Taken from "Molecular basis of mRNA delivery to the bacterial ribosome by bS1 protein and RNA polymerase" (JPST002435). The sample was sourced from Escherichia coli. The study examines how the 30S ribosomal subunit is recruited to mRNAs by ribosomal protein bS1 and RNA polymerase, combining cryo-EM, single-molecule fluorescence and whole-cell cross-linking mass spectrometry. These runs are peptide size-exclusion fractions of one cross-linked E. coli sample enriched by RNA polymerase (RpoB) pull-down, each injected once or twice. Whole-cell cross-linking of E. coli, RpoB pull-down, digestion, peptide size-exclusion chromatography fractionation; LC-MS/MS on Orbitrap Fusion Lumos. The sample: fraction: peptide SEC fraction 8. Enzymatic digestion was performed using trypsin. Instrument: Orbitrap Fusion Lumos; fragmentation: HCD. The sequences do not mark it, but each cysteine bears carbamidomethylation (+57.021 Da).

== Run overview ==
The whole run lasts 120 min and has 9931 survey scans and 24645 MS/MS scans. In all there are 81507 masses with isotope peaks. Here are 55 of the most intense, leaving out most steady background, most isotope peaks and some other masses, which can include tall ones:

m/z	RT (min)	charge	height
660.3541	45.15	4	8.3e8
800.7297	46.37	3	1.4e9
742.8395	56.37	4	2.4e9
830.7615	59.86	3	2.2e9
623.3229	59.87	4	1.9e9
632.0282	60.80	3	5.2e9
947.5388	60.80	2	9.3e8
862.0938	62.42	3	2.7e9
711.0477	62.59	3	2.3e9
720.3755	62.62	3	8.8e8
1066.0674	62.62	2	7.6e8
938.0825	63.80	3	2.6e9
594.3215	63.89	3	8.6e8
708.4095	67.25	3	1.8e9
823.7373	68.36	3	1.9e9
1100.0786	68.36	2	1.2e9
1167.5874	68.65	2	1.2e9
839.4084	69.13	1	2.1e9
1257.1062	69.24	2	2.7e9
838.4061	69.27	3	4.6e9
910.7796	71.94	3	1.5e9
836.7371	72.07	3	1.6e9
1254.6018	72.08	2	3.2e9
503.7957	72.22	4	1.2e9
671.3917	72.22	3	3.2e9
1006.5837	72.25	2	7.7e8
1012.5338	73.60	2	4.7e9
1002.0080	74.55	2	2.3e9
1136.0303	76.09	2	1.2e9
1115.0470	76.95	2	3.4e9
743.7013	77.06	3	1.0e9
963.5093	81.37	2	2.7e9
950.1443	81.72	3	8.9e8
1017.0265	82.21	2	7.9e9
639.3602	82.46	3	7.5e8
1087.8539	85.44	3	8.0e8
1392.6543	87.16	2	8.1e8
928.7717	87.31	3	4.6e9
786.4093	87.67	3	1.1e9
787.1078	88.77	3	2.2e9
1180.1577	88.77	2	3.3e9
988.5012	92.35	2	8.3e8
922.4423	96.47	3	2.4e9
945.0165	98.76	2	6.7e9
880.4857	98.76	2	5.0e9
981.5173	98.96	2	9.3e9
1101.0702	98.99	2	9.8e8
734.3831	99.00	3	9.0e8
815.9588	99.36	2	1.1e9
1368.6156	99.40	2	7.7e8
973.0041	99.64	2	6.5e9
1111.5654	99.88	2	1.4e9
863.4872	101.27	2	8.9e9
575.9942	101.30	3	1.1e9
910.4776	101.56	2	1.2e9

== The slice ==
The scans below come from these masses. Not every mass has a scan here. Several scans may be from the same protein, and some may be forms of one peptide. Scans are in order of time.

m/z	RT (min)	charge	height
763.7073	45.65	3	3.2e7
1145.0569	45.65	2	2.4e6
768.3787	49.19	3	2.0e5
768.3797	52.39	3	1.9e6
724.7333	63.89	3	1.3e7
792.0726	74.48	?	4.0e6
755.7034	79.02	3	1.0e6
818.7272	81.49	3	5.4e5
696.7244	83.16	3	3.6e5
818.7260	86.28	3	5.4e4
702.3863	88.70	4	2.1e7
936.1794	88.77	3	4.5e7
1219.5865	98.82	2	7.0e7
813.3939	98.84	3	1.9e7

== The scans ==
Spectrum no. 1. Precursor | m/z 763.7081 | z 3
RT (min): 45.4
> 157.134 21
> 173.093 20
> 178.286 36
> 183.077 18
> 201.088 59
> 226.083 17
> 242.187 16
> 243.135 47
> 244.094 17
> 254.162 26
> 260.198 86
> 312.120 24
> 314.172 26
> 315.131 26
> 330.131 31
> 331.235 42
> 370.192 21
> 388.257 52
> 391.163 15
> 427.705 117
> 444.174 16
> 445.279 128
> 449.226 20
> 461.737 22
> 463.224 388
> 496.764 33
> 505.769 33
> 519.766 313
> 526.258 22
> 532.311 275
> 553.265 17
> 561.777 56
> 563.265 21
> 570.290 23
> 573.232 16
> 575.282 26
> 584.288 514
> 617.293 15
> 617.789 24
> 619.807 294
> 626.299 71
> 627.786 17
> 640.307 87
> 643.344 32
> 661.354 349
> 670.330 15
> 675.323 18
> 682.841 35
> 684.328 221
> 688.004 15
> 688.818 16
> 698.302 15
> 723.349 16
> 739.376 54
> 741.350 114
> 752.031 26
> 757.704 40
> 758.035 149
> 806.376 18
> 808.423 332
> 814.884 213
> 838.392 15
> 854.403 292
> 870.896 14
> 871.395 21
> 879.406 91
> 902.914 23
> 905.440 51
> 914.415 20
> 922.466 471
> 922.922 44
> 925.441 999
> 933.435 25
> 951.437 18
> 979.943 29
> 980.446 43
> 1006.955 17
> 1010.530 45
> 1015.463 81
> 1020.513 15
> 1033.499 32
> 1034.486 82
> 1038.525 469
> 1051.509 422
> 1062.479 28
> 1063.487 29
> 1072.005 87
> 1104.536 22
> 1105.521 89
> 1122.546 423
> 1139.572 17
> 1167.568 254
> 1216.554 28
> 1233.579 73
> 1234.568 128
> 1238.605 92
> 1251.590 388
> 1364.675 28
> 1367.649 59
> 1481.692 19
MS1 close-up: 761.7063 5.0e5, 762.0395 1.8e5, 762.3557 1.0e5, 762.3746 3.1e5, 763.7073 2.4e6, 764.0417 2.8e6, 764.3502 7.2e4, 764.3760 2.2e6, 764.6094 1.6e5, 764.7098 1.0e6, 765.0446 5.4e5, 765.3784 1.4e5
Identified fragments: 260.198: y2 +LK; 331.235: y3 +A; 388.257: y4 +G; 445.279: y5 +G; 532.311: y6 +S; 661.354: y7 +E; 808.423: y8 +F; 922.466: y9 +N; 461.737: y9(2+); 1051.509: y10 +E; 526.258: y10(2+); 1122.546: y11 +A; 561.777: y11(2+); 1251.590: y12 +E; 626.299: y12(2+); 1364.675: y13 +I; 682.841: y13(2+); 254.162: b2 +RP; 640.307: b6; 739.376: b7 +V; 370.192: b7(2+); 854.403: b8 +D; 427.705: b8(2+); 925.441: b9 +A; 463.224: b9(2+); 1038.525: b10 +I; 519.766: b10(2+); 1167.568: b11 +E; 584.288: b11(2+); 1238.605: b12 +A; 619.807: b12(2+); 1367.649: b13 +E; 684.328: b13(2+); 1481.692: b14 +N; 741.350: b14(2+); 814.884: b15(2+) +F; 879.406: b16(2+) +E; 922.922: b17(2+) +S; 951.437: b18(2+) +G; 979.943: b19(2+) +G; 1015.463: b20(2+) +A; 1072.005: b21(2+) +L; 242.187: y2-18; 643.344: y7-18; 905.440: y9-17; 1033.499: y10-18; 1034.486: y10-17; 1104.536: y11-18; 1105.521: y11-17; 553.265: y11-17(2+); 1233.579: y12-18; 1234.568: y12-17; 617.293: y12-18(2+); 617.789: y12-17(2+); 1020.513: b10-18; 575.282: b11-18(2+); 675.323: b13-18(2+); 806.376: b15-17(2+); 870.896: b16-17(2+); 914.415: b17-17(2+); 1006.955: b20-17(2+); 1063.487: b21-17(2+); 1010.530: a10; 1139.572: a11; 757.704: parent-18(3+); 758.035: parent-17(3+); 173.093: int. EA-28; 183.077: int. EA-18; 201.088: int. EA; 226.083: int. EN-18; 243.135: int. IE; 244.094: int. EN; 314.172: int. AIE; 315.131: int. AEN; 330.131: int. DVD; 391.163: int. ENF; 444.174: int. EAEN; 871.395: b16-17(2+)+i; 980.446: b19(2+)+i
Assignment: RPPSSDVDAIEAENFESGGALK
Confidence: very high
Protein: ECF RNA polymerase sigma-E factor (rpoE, P0AGB8)

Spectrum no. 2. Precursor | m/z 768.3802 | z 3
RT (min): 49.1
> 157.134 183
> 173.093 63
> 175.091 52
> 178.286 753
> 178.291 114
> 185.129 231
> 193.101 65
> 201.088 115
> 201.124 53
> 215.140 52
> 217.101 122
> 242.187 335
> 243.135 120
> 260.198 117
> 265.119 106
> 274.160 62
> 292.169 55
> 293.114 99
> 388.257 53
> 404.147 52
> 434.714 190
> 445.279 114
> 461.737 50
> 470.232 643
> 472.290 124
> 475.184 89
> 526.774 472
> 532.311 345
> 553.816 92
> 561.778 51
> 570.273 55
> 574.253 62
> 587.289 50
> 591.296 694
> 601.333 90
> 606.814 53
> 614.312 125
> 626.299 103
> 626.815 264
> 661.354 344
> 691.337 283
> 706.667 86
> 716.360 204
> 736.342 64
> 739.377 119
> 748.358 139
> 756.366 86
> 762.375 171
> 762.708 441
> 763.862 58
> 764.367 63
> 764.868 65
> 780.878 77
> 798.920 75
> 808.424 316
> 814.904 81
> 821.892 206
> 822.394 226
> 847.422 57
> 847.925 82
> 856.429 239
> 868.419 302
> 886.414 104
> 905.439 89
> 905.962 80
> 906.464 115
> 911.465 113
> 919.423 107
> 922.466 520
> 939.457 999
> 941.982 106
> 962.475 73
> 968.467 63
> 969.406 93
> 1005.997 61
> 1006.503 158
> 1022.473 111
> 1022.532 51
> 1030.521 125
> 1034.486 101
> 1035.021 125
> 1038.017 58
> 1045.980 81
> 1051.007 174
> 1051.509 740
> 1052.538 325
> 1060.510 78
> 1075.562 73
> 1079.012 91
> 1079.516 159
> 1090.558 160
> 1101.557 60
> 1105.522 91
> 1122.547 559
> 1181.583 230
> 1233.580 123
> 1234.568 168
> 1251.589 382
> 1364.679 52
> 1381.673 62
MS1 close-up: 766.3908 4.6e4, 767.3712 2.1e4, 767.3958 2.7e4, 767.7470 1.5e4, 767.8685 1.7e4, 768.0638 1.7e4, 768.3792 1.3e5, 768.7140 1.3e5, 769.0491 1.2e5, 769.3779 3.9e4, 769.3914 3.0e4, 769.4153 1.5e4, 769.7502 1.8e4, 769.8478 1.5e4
Identified fragments: nothing assigned
Assignment: unknown

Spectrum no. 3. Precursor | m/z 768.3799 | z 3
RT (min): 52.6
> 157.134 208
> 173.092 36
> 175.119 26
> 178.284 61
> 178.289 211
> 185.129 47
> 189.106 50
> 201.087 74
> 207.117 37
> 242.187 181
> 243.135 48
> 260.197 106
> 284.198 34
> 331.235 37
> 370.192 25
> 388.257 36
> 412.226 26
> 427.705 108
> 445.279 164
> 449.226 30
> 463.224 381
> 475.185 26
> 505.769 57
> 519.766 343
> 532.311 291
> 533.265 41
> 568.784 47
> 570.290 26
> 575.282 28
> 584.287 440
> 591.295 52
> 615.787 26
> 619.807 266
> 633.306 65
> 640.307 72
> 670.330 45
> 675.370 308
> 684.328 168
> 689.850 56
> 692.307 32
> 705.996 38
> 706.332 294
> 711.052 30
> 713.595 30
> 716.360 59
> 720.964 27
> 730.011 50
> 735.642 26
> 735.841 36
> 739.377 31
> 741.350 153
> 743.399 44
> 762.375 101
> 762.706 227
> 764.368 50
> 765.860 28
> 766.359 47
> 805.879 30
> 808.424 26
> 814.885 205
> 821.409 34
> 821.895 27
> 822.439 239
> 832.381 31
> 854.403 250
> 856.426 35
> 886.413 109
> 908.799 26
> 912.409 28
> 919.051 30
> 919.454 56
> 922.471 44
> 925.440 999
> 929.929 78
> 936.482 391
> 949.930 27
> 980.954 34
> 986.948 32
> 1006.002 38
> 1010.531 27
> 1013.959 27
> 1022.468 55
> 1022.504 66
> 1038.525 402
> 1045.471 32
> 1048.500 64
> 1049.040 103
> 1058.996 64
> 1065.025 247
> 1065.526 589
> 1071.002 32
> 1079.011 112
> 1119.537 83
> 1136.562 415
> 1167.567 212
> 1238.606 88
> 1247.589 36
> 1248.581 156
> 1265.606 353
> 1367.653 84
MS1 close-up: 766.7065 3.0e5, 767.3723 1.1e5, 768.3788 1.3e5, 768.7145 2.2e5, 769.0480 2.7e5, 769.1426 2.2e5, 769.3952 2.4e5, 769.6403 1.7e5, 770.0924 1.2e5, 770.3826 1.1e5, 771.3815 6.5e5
Relative to scan 1, the neutral mass is about 14.02 Da heavier. Recurring here: that scan's b13(2+), b14(2+), b15(2+), y2, y3, y4, y5 and y6. Moved by the same mass, divided by the ion's charge: that scan's b16(2+) to 886.413, b17(2+) to 929.929, b19(2+) to 986.948, b20(2+) to 1022.468, b21(2+) to 1079.011.
Identified fragments: 260.197: y2 +LK; 331.235: y3 +A; 388.257: y4 +G; 445.279: y5 +G; 532.311: y6 +S; 675.370: y7 +E[Methyl]; 822.439: y8 +F; 936.482: y9 +N; 1065.526: y10 +E; 533.265: y10(2+); 1136.562: y11 +A; 568.784: y11(2+); 1265.606: y12 +E; 633.306: y12(2+); 689.850: y13(2+) +I; 640.307: b6; 739.377: b7 +V; 370.192: b7(2+); 854.403: b8 +D; 427.705: b8(2+); 925.440: b9 +A; 463.224: b9(2+); 1038.525: b10 +I; 519.766: b10(2+); 1167.567: b11 +E; 584.287: b11(2+); 1238.606: b12 +A; 619.807: b12(2+); 1367.653: b13 +E; 684.328: b13(2+); 741.350: b14(2+) +N; 814.885: b15(2+) +F; 886.413: b16(2+) +E[Methyl]; 929.929: b17(2+) +S; 986.948: b19(2+) +GG; 1022.468: b20(2+) +A; 1079.011: b21(2+) +L; 242.187: y2-18; 919.454: y9-17; 1048.500: y10-17; 1119.537: y11-17; 1247.589: y12-18; 1248.581: y12-17; 716.360: y14-18(2+); 575.282: b11-18(2+); 805.879: b15-18(2+); 949.930: b18-17(2+); 1013.959: b20-17(2+); 1010.531: a10; 762.375: parent-18(3+); 762.706: parent-17(3+); 157.134: int. AI-28; 173.092: int. EA-28; 185.129: int. AI; 201.087: int. EA; 243.135: int. IE
Assignment: RPPSSDVDAIEAENFE[Methyl]SGGALK
Confidence: high
Protein: ECF RNA polymerase sigma-E factor (rpoE, P0AGB8)

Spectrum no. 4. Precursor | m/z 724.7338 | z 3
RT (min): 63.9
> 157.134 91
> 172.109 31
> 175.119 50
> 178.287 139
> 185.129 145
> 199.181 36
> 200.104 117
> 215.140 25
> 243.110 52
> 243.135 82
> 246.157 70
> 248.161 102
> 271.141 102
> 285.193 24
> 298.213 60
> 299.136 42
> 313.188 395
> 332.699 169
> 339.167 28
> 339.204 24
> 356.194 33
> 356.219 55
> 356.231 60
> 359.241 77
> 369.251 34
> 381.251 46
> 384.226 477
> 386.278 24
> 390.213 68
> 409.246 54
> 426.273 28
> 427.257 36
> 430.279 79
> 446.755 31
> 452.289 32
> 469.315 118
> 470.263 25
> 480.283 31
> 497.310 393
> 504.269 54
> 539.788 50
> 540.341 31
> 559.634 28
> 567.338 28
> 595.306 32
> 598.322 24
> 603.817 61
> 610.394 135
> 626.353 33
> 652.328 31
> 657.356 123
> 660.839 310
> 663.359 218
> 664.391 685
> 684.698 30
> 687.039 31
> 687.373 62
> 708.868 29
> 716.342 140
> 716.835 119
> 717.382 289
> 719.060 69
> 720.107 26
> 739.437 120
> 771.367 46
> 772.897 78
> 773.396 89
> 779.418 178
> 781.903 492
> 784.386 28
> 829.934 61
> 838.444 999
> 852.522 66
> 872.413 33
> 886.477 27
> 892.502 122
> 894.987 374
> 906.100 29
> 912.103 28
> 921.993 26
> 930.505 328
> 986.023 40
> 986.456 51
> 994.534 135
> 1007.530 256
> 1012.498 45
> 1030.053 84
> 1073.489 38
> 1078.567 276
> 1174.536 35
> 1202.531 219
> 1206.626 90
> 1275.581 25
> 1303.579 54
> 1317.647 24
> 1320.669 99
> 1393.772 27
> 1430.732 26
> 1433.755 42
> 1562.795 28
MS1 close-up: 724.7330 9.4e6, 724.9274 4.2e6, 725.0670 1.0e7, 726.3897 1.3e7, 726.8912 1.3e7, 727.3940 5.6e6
Identified fragments: 175.119: y1 +R; 246.157: y2 +A; 359.241: y3 +L; 430.279: y4 +A; 567.338: y5 +H; 664.391: y6 +P; 332.699: y6(2+); 779.418: y7 +D; 390.213: y7(2+); 892.502: y8 +L; 446.755: y8(2+); 1007.530: y9 +D; 504.269: y9(2+); 1078.567: y10 +A; 539.788: y10(2+); 1206.626: y11 +Q; 603.817: y11(2+); 1320.669: y12 +N; 660.839: y12(2+); 1433.755: y13 +L; 717.382: y13(2+); 1562.795: y14 +E; 781.903: y14(2+); 838.444: y15(2+) +I; 894.987: y16(2+) +I; 930.505: y17(2+) +A; 994.534: y18(2+) +Q; 663.359: y18(3+); 1030.053: y19(2+) +A; 687.039: y19(3+); 185.129: b2 +IA; 313.188: b3 +Q; 384.226: b4 +A; 497.310: b5 +I; 610.394: b6 +I; 739.437: b7 +E; 852.522: b8 +L; 1393.772: b13; 595.306: y11-17(2+); 652.328: y12-17(2+); 708.868: y13-17(2+); 772.897: y14-18(2+); 773.396: y14-17(2+); 829.934: y15-17(2+); 886.477: y16-17(2+); 921.993: y17-17(2+); 986.023: y18-17(2+); 480.283: b5-17; 157.134: a2; 285.193: a3; 356.231: a4; 469.315: a5; 719.060: parent-17(3+); 172.109: int. AQ-28; 200.104: int. AQ; 215.140: int. IE-28; 243.110: int. NQ; 243.135: int. IE; 271.141: int. AQA; 298.213: int. AII; 356.194: int. LNQ; 356.219: int. IIE; 426.273: int. QAII; 427.257: int. AIIE; 470.263: int. IELN; 687.373: y19(3+)+i
Assignment: IAQAIIELNQADLDPHALAR
Confidence: very high
Protein: Fructose-1-phosphate phosphatase YqaB (yqaB, P77475)

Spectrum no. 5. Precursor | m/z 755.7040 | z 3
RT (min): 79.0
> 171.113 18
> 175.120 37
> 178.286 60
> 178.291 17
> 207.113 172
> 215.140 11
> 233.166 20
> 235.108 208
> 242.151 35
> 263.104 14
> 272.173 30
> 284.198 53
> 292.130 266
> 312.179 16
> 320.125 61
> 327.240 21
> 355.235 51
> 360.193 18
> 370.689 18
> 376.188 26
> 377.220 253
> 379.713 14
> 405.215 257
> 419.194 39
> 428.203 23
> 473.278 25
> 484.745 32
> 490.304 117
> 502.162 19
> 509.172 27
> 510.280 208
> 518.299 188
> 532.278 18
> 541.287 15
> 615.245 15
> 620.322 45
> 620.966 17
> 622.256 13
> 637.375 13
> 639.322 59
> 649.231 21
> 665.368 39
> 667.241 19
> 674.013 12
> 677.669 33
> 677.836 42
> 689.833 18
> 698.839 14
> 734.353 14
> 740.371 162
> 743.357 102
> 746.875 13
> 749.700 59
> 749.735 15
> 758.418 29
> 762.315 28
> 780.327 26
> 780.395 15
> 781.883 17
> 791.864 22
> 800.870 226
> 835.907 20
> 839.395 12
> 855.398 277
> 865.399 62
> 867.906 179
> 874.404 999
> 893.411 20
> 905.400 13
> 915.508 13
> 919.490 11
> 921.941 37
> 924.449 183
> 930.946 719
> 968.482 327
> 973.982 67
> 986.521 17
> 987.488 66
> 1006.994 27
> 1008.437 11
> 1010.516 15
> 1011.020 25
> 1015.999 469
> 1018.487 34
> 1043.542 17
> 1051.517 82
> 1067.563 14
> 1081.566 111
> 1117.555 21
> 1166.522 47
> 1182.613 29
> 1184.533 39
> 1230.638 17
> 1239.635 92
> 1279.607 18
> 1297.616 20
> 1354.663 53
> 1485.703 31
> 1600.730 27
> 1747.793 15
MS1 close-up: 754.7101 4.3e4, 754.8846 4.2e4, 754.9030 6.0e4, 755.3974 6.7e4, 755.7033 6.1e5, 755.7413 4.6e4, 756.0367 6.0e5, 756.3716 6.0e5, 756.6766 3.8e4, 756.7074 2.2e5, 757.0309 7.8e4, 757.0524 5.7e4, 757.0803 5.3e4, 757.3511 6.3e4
Identified fragments: 175.120: y1 +R; 312.179: y2 +H; 510.280: y4 +PT; 639.322: y5 +E; 740.371: y6 +T; 370.689: y6(2+); 855.398: y7 +D; 428.203: y7(2+); 968.482: y8 +L; 484.745: y8(2+); 1081.566: y9 +I; 541.287: y9(2+); 1182.613: y10 +T; 1239.635: y11 +G; 620.322: y11(2+); 1354.663: y12 +D; 677.836: y12(2+); 1485.703: y13 +M; 743.357: y13(2+); 1600.730: y14 +D; 800.870: y14(2+); 1747.793: y15 +F; 874.404: y15(2+); 930.946: y16(2+) +I; 987.488: y17(2+) +L; 1015.999: y18(2+) +G; 677.669: y18(3+); 1051.517: y19(2+) +A; 235.108: b2 +YA; 292.130: b3 +G; 405.215: b4 +L; 518.299: b5 +I; 665.368: b6 +F; 780.395: b7 +D; 1184.533: b11; 1297.616: b12 +I; 419.194: y7-18(2+); 532.278: y9-18(2+); 734.353: y13-18(2+); 791.864: y14-18(2+); 865.399: y15-18(2+); 921.941: y16-18(2+); 1006.994: y18-18(2+); 1166.522: b11-18; 1279.607: b12-18; 377.220: a4; 490.304: a5; 637.375: a6; 749.700: parent-18(3+); 171.113: int. GL; 215.140: int. TI; 242.151: int. AGL; 263.104: int. FD; 284.198: int. GLI; 355.235: int. AGLI; 376.188: int. IFD; 509.172: int. FDMD
Assignment: YAGLIFDMDGTILDTEPTHR
Confidence: very high
Protein: Fructose-1-phosphate phosphatase YqaB (yqaB, P77475)

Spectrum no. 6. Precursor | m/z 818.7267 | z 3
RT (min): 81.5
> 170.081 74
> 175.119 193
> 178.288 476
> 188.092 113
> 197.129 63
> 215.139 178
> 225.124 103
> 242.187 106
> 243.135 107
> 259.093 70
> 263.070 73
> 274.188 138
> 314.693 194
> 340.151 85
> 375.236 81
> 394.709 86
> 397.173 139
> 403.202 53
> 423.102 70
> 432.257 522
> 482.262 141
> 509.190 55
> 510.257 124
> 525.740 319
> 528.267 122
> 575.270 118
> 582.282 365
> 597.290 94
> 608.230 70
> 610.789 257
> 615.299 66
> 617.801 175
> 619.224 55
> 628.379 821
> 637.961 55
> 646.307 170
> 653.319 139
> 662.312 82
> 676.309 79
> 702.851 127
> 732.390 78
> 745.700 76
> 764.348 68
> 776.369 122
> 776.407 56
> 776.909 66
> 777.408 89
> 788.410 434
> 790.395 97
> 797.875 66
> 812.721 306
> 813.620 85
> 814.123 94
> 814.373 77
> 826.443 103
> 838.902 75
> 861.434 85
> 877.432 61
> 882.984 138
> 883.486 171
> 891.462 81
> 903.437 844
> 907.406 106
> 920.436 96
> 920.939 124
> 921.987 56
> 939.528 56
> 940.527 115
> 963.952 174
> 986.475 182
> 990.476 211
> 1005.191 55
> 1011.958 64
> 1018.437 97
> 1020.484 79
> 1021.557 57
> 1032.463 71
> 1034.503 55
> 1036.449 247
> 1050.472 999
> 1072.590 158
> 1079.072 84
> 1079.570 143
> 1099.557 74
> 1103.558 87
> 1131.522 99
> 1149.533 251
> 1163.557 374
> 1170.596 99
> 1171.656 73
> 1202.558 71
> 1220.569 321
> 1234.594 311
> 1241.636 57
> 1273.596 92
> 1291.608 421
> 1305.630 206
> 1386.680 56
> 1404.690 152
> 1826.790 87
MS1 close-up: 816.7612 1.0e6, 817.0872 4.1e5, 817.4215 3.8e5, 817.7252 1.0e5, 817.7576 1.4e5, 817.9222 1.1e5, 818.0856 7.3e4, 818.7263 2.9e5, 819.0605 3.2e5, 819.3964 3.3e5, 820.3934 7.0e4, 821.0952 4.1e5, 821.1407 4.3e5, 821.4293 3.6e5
Identified fragments: 175.119: y1 +R; 274.188: y2 +V; 375.236: y3 +T; 432.257: y4 +G; 628.379: y6 +PV; 314.693: y6(2+); 788.410: y7 +C; 394.709: y7(2+); 903.437: y8 +D; 1050.472: y9 +M[Oxidation]; 525.740: y9(2+); 1163.557: y10 +I; 582.282: y10(2+); 1234.594: y11 +A; 617.801: y11(2+); 1305.630: y12 +A; 653.319: y12(2+); 838.902: y15(2+) +EEI; 920.436: y16(2+) +Y; 963.952: y17(2+) +S; 243.135: b2 +EL; 528.267: b5 +DGL; 615.299: b6 +S; 907.406: b8 +YE; 1036.449: b9 +E; 1149.533: b10 +I; 1220.569: b11 +A; 1291.608: b12 +A; 1404.690: b13 +I; 1826.790: b16 +M[Oxidation]DC; 986.475: y9-64; 1032.463: y9-18; 1099.557: y10-64; 1170.596: y11-64; 1241.636: y12-64; 225.124: b2-18; 340.151: b3-18; 397.173: b4-18; 510.257: b5-18; 597.290: b6-18; 1018.437: b9-18; 1131.522: b10-18; 1202.558: b11-18; 1273.596: b12-18; 1386.680: b13-18; 215.139: a2; 812.721: parent-18(3+); 197.129: int. PV; 259.093: int. EE; 263.070: int. M[Oxidation]D; 403.202: int. AAIM[Oxidation]; 423.102: int. M[Oxidation]DC; 509.190: int. SYEE; 920.939: y16(2+)+i
Assignment: ELDGLSYEEIAAIM[Oxidation]DCPVGTVR
Confidence: very high
Protein: ECF RNA polymerase sigma-E factor (rpoE, P0AGB8)

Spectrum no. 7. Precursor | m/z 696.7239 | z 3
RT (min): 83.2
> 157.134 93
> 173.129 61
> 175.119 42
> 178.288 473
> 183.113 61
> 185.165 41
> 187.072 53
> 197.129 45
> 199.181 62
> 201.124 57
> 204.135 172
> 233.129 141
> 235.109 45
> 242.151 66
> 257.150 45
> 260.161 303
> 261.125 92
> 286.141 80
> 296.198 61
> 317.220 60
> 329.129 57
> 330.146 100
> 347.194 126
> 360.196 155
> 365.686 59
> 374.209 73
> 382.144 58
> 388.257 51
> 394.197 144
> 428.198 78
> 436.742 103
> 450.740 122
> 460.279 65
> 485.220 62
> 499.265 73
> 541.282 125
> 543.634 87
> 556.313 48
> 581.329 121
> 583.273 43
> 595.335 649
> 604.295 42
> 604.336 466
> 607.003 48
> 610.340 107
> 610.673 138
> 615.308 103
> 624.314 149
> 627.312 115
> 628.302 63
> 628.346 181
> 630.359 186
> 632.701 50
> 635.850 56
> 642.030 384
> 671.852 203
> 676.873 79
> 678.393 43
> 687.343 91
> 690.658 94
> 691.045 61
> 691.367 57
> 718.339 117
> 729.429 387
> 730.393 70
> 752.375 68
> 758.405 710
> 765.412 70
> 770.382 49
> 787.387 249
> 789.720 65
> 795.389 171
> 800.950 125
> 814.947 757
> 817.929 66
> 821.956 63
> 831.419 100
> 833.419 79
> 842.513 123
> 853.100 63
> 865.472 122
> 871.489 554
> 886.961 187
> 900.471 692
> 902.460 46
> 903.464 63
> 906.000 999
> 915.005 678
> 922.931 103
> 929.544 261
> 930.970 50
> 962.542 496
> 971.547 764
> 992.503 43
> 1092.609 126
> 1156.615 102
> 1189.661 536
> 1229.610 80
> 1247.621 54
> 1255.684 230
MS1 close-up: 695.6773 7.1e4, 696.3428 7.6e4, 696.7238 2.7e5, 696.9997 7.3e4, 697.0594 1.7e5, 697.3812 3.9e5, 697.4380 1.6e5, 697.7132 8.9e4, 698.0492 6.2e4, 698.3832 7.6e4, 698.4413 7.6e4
Identified fragments: 260.161: y2 +IQ; 347.194: y3 +S; 460.279: y4 +L; 1156.615: b10; 1255.684: b11 +V; 628.346: b11(2+); 676.873: b12(2+) +P; 758.405: b13(2+) +Y; 814.947: b14(2+) +L; 871.489: b15(2+) +L; 915.005: b16(2+) +S; 971.547: b17(2+) +I; 242.151: y2-18; 906.000: b16-18(2+); 962.542: b17-18(2+); 235.109: a2; 691.045: parent-17(3+); 360.196: int. VPY; 374.209: int. PYL
Assignment: DFGKRPQVLDVPYLLSIQ
Confidence: high
Protein: DNA-directed RNA polymerase subunit beta (rpoB, P0A8V4)

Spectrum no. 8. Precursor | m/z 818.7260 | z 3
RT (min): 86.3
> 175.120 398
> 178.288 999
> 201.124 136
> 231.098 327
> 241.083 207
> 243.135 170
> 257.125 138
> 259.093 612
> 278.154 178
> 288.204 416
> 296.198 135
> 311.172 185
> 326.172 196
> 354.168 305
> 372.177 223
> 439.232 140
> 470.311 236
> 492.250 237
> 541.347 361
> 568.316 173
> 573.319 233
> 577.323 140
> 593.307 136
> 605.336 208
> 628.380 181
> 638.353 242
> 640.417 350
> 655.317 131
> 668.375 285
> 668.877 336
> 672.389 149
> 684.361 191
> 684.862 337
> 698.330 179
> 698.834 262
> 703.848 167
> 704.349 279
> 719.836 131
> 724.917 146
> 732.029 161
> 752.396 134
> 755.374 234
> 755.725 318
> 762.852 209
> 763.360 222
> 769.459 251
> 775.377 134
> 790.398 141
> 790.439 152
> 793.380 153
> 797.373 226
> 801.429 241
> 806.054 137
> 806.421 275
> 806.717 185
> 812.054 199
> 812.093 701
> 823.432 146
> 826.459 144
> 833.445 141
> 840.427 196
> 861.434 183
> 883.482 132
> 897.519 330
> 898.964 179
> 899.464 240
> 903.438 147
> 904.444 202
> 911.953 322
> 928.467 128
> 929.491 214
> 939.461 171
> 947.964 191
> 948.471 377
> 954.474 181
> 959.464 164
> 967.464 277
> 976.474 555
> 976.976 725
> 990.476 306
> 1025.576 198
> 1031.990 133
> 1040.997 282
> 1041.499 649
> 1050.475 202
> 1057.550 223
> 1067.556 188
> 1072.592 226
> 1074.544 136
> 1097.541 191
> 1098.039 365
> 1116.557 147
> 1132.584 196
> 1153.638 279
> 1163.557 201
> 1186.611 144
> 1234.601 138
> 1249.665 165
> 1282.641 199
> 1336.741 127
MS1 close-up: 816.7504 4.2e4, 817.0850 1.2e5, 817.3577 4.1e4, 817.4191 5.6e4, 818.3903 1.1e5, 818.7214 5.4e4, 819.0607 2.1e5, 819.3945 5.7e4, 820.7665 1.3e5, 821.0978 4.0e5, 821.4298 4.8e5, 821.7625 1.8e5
Same precursor as scan 6, but 5 min later. Recurring here: scan 6's b2, y1, y6, y8, y9, y10 and y11.
Identified fragments: 175.120: y1 +R; 628.380: y6; 903.438: y8 +DC; 1050.475: y9 +M[Oxidation]; 1163.557: y10 +I; 1234.601: y11 +A; 243.135: b2 +EL
Assignment: ELDGLSYEEIAAIM[Oxidation]DCPVGTVR
Confidence: high
Protein: ECF RNA polymerase sigma-E factor (rpoE, P0AGB8)

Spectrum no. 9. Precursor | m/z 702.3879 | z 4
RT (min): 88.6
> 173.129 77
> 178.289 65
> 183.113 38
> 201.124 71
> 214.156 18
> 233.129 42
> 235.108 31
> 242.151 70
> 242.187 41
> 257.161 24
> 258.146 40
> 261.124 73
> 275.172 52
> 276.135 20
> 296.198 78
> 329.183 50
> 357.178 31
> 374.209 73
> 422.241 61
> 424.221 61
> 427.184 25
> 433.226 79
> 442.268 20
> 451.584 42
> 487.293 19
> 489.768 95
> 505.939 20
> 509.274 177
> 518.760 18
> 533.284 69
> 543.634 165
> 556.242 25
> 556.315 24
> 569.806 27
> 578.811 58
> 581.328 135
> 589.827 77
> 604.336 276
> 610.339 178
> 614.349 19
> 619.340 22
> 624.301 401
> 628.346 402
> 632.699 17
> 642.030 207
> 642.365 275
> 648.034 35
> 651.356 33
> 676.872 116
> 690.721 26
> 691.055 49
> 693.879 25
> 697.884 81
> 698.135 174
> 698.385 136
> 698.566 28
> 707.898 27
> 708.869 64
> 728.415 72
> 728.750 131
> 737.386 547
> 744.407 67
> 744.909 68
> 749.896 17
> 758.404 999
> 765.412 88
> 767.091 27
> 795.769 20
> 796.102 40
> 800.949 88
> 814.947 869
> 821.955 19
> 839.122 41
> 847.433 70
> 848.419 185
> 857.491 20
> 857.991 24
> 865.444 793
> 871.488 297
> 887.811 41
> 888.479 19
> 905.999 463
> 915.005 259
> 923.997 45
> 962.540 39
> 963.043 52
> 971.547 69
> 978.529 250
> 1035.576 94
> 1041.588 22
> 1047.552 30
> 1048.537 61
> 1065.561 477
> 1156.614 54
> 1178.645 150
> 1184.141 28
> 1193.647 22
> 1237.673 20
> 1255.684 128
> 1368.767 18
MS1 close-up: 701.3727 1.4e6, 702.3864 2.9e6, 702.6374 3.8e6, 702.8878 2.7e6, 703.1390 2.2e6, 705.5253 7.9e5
Compared with scan 7, this peptide measures about 718.37 Da heavier. The peaks in common include that scan's b11, b11(2+), b12(2+), b13(2+), b14(2+), b15(2+), b16(2+) and b17(2+). Shifted by that mass: scan 7's y2 to 978.529 (y8 here), y3 to 1065.561 (y9 here), y4 to 1178.645 (y10 here).
Identified fragments: 275.172: y2 +QK; 422.241: y3 +F; 509.274: y4 +S; 624.301: y5 +D; 737.386: y6 +L; 865.444: y7 +Q; 433.226: y7(2+); 978.529: y8 +I; 489.768: y8(2+); 1065.561: y9 +S; 533.284: y9(2+); 1178.645: y10 +L; 589.827: y10(2+); 1041.588: b9; 1156.614: b10 +D; 578.811: b10(2+); 1255.684: b11 +V; 628.346: b11(2+); 676.872: b12(2+) +P; 451.584: b12(3+); 758.404: b13(2+) +Y; 505.939: b13(3+); 814.947: b14(2+) +L; 543.634: b14(3+); 871.488: b15(2+) +L; 581.328: b15(3+); 915.005: b16(2+) +S; 610.339: b16(3+); 971.547: b17(2+) +I; 648.034: b17(3+); 1035.576: b18(2+) +Q; 690.721: b18(3+); 728.415: b19(3+) +L; 795.769: b21(3+) +DS; 257.161: y2-18; 258.146: y2-17; 847.433: y7-18; 848.419: y7-17; 424.221: y7-18(2+); 1047.552: y9-18; 1048.537: y9-17; 569.806: b10-18(2+); 1237.673: b11-18; 619.340: b11-18(2+); 749.896: b13-17(2+); 905.999: b16-18(2+); 962.540: b17-18(2+); 963.043: b17-17(2+); 1184.141: b21-18(2+); 235.108: a2; 697.884: parent-18(4+); 698.135: parent-17(4+); 173.129: int. LS-28; 183.113: int. LS-18; 201.124: int. LS; 214.156: int. IQ-28; 233.129: int. PY-28; 242.151: int. IQ; 261.124: int. PY; 276.135: int. FQ; 329.183: int. SIQ; 357.178: int. QLD; 374.209: int. PYL; 442.268: int. LSIQ; 487.293: int. PYLL; 691.055: b18(3+)+i; 698.385: parent-17(4+)+i; 728.750: b19(3+)+i; 796.102: b21(3+)+i
Assignment: DFGKRPQVLDVPYLLSIQLDSFQK
Confidence: very high
Protein: DNA-directed RNA polymerase subunit beta (rpoB, P0A8V4)

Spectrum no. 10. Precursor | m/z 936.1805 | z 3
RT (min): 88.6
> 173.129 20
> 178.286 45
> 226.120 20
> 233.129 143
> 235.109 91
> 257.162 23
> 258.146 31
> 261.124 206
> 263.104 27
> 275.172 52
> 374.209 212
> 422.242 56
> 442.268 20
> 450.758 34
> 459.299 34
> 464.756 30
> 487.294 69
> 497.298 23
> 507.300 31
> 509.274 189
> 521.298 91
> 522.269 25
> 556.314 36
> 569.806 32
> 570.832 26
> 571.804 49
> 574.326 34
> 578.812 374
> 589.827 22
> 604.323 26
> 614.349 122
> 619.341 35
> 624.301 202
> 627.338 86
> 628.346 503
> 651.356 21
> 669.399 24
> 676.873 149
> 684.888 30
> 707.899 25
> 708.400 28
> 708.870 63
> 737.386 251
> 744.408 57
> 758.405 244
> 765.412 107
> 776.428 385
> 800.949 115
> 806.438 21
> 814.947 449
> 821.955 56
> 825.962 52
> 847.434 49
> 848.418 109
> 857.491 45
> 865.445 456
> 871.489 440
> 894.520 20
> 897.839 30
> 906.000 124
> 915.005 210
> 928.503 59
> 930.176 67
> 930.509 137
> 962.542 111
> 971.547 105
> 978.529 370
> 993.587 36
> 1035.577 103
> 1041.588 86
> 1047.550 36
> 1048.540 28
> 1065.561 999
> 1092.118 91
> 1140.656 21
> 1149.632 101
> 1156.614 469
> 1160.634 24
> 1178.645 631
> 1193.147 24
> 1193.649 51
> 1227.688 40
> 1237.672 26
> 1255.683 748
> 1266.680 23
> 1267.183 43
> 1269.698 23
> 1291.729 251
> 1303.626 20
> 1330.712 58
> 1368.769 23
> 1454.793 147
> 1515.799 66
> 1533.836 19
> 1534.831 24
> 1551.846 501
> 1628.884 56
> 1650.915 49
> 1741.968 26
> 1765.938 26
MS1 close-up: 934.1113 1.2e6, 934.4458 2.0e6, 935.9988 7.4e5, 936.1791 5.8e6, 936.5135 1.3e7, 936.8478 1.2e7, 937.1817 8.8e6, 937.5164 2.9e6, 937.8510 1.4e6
Same neutral mass as scan 9, in a different charge state and at about the same time. The peaks in common include that scan's y4, y5, y6, y7, y8, y9, y10 and y10(2+).
Identified fragments: 275.172: y2 +QK; 422.242: y3 +F; 509.274: y4 +S; 624.301: y5 +D; 737.386: y6 +L; 865.445: y7 +Q; 978.529: y8 +I; 1065.561: y9 +S; 1178.645: y10 +L; 589.827: y10(2+); 1291.729: y11 +L; 1454.793: y12 +Y; 1551.846: y13 +P; 776.428: y13(2+); 1650.915: y14 +V; 825.962: y14(2+); 1765.938: y15 +D; 897.839: y23(3+); 263.104: b2 +DF; 604.323: b5 +GKR; 928.503: b8 +PQV; 464.756: b8(2+); 1041.588: b9 +L; 521.298: b9(2+); 1156.614: b10 +D; 578.812: b10(2+); 1255.683: b11 +V; 628.346: b11(2+); 676.873: b12(2+) +P; 1515.799: b13 +Y; 758.405: b13(2+); 1628.884: b14 +L; 814.947: b14(2+); 1741.968: b15 +L; 871.489: b15(2+); 915.005: b16(2+) +S; 971.547: b17(2+) +I; 1035.577: b18(2+) +Q; 1092.118: b19(2+) +L; 1149.632: b20(2+) +D; 1193.147: b21(2+) +S; 1266.680: b22(2+) +F; 1330.712: b23(2+) +Q; 257.162: y2-18; 258.146: y2-17; 847.434: y7-18; 848.418: y7-17; 1047.550: y9-18; 1048.540: y9-17; 1160.634: y10-18; 1533.836: y13-18; 1534.831: y13-17; 569.806: b10-18(2+); 1237.672: b11-18; 619.341: b11-18(2+); 806.438: b14-17(2+); 906.000: b16-18(2+); 962.542: b17-18(2+); 235.109: a2; 1227.688: a11; 930.176: parent-18(3+); 930.509: parent-17(3+); 226.120: int. PQ; 233.129: int. PY-28; 261.124: int. PY; 374.209: int. PYL; 442.268: int. LSIQ; 487.294: int. PYLL; 574.326: int. PYLLS; 1193.649: b21(2+)+i; 1267.183: b22(2+)+i
Assignment: DFGKRPQVLDVPYLLSIQLDSFQK
Confidence: very high
Protein: DNA-directed RNA polymerase subunit beta (rpoB, P0A8V4)

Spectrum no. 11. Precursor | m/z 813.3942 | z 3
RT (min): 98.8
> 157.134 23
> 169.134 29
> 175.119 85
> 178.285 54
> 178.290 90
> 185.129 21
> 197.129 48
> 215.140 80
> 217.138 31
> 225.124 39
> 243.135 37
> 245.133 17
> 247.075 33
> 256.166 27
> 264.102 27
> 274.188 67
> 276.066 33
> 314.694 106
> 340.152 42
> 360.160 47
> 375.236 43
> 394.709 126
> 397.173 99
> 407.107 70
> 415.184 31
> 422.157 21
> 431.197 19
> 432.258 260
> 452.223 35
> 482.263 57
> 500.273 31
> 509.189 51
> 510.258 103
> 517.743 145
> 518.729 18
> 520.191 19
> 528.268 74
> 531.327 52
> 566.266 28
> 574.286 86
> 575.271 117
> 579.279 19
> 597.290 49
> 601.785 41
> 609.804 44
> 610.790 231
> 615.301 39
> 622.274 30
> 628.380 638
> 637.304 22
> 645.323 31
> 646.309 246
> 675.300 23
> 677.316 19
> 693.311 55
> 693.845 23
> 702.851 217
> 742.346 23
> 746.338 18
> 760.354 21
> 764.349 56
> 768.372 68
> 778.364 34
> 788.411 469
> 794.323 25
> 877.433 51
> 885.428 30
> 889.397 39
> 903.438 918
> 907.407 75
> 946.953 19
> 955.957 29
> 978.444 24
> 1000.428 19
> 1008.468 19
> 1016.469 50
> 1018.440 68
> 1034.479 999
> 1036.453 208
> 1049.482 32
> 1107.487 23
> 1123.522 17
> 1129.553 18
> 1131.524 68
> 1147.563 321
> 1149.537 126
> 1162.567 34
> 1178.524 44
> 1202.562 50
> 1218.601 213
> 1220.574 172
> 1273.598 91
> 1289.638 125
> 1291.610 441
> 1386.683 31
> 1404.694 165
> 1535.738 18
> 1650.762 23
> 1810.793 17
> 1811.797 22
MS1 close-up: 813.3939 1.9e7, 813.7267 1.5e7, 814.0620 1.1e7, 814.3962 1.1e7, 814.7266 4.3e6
Relative to scan 8, this peptide measures about 16.00 Da lighter. Recurring here: scan 8's b2, y1, y6 and y8. Moved by the same mass: scan 8's y9 to 1034.479, y10 to 1147.563, y11 to 1218.601.
Identified fragments: 175.119: y1 +R; 274.188: y2 +V; 375.236: y3 +T; 432.258: y4 +G; 531.327: y5 +V; 628.380: y6 +P; 314.694: y6(2+); 788.411: y7 +C; 394.709: y7(2+); 903.438: y8 +D; 452.223: y8(2+); 1034.479: y9 +M; 517.743: y9(2+); 1147.563: y10 +I; 574.286: y10(2+); 1218.601: y11 +A; 609.804: y11(2+); 1289.638: y12 +A; 645.323: y12(2+); 955.957: y17(2+); 243.135: b2 +EL; 415.184: b4 +DG; 528.268: b5 +L; 615.301: b6 +S; 778.364: b7 +Y; 907.407: b8 +E; 1036.453: b9 +E; 1149.537: b10 +I; 1220.574: b11 +A; 1291.610: b12 +A; 1404.694: b13 +I; 1535.738: b14 +M; 1650.762: b15 +D; 1810.793: b16 +C; 885.428: y8-18; 1016.469: y9-18; 1129.553: y10-18; 946.953: y17-18(2+); 225.124: b2-18; 340.152: b3-18; 397.173: b4-18; 510.258: b5-18; 597.290: b6-18; 760.354: b7-18; 889.397: b8-18; 1018.440: b9-18; 1131.524: b10-18; 1202.562: b11-18; 1273.598: b12-18; 1386.683: b13-18; 215.140: a2; 500.273: a5; 157.134: int. IA-28; 169.134: int. PV-28; 185.129: int. IA; 197.129: int. PV; 217.138: int. IM-28; 245.133: int. IM; 247.075: int. MD; 256.166: int. IAA; 276.066: int. DC; 360.160: int. IMD; 407.107: int. MDC; 422.157: int. YEE; 431.197: int. AIMD; 509.189: int. SYEE; 520.191: int. IMDC; 1811.797: b16+i
Assignment: ELDGLSYEEIAAIMDCPVGTVR
Confidence: very high
Protein: ECF RNA polymerase sigma-E factor (rpoE, P0AGB8)

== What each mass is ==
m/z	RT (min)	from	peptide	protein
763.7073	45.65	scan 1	RPPSSDVDAIEAENFESGGALK	rpoE
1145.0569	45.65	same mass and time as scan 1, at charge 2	RPPSSDVDAIEAENFESGGALK	rpoE
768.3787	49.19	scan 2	not assigned	-
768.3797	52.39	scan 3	RPPSSDVDAIEAENFE[Methyl]SGGALK	rpoE
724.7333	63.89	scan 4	IAQAIIELNQADLDPHALAR	yqaB
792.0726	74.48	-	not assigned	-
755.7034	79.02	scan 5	YAGLIFDMDGTILDTEPTHR	yqaB
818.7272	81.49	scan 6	ELDGLSYEEIAAIM[Oxidation]DCPVGTVR	rpoE
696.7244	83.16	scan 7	DFGKRPQVLDVPYLLSIQ	rpoB
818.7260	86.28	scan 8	ELDGLSYEEIAAIM[Oxidation]DCPVGTVR	rpoE
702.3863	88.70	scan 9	DFGKRPQVLDVPYLLSIQLDSFQK	rpoB
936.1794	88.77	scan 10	DFGKRPQVLDVPYLLSIQLDSFQK	rpoB
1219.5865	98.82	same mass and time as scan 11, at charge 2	ELDGLSYEEIAAIMDCPVGTVR	rpoE
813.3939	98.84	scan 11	ELDGLSYEEIAAIMDCPVGTVR	rpoE

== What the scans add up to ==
- Scans 1, 3, 6, 8 and 11: 2 peptides of ECF RNA polymerase sigma-E factor (rpoE, P0AGB8). These scans cover residues 92-113 and 150-171 of its 191 residues.
- Scans 4 and 5: 2 peptides of Fructose-1-phosphate phosphatase YqaB (yqaB, P77475). These scans cover residues 5-24 and 54-73 of its 188 residues.
- Scans 7, 9 and 10: 2 peptides of DNA-directed RNA polymerase subunit beta (rpoB, P0A8V4). These scans cover residues 14-37 of its 1342 residues.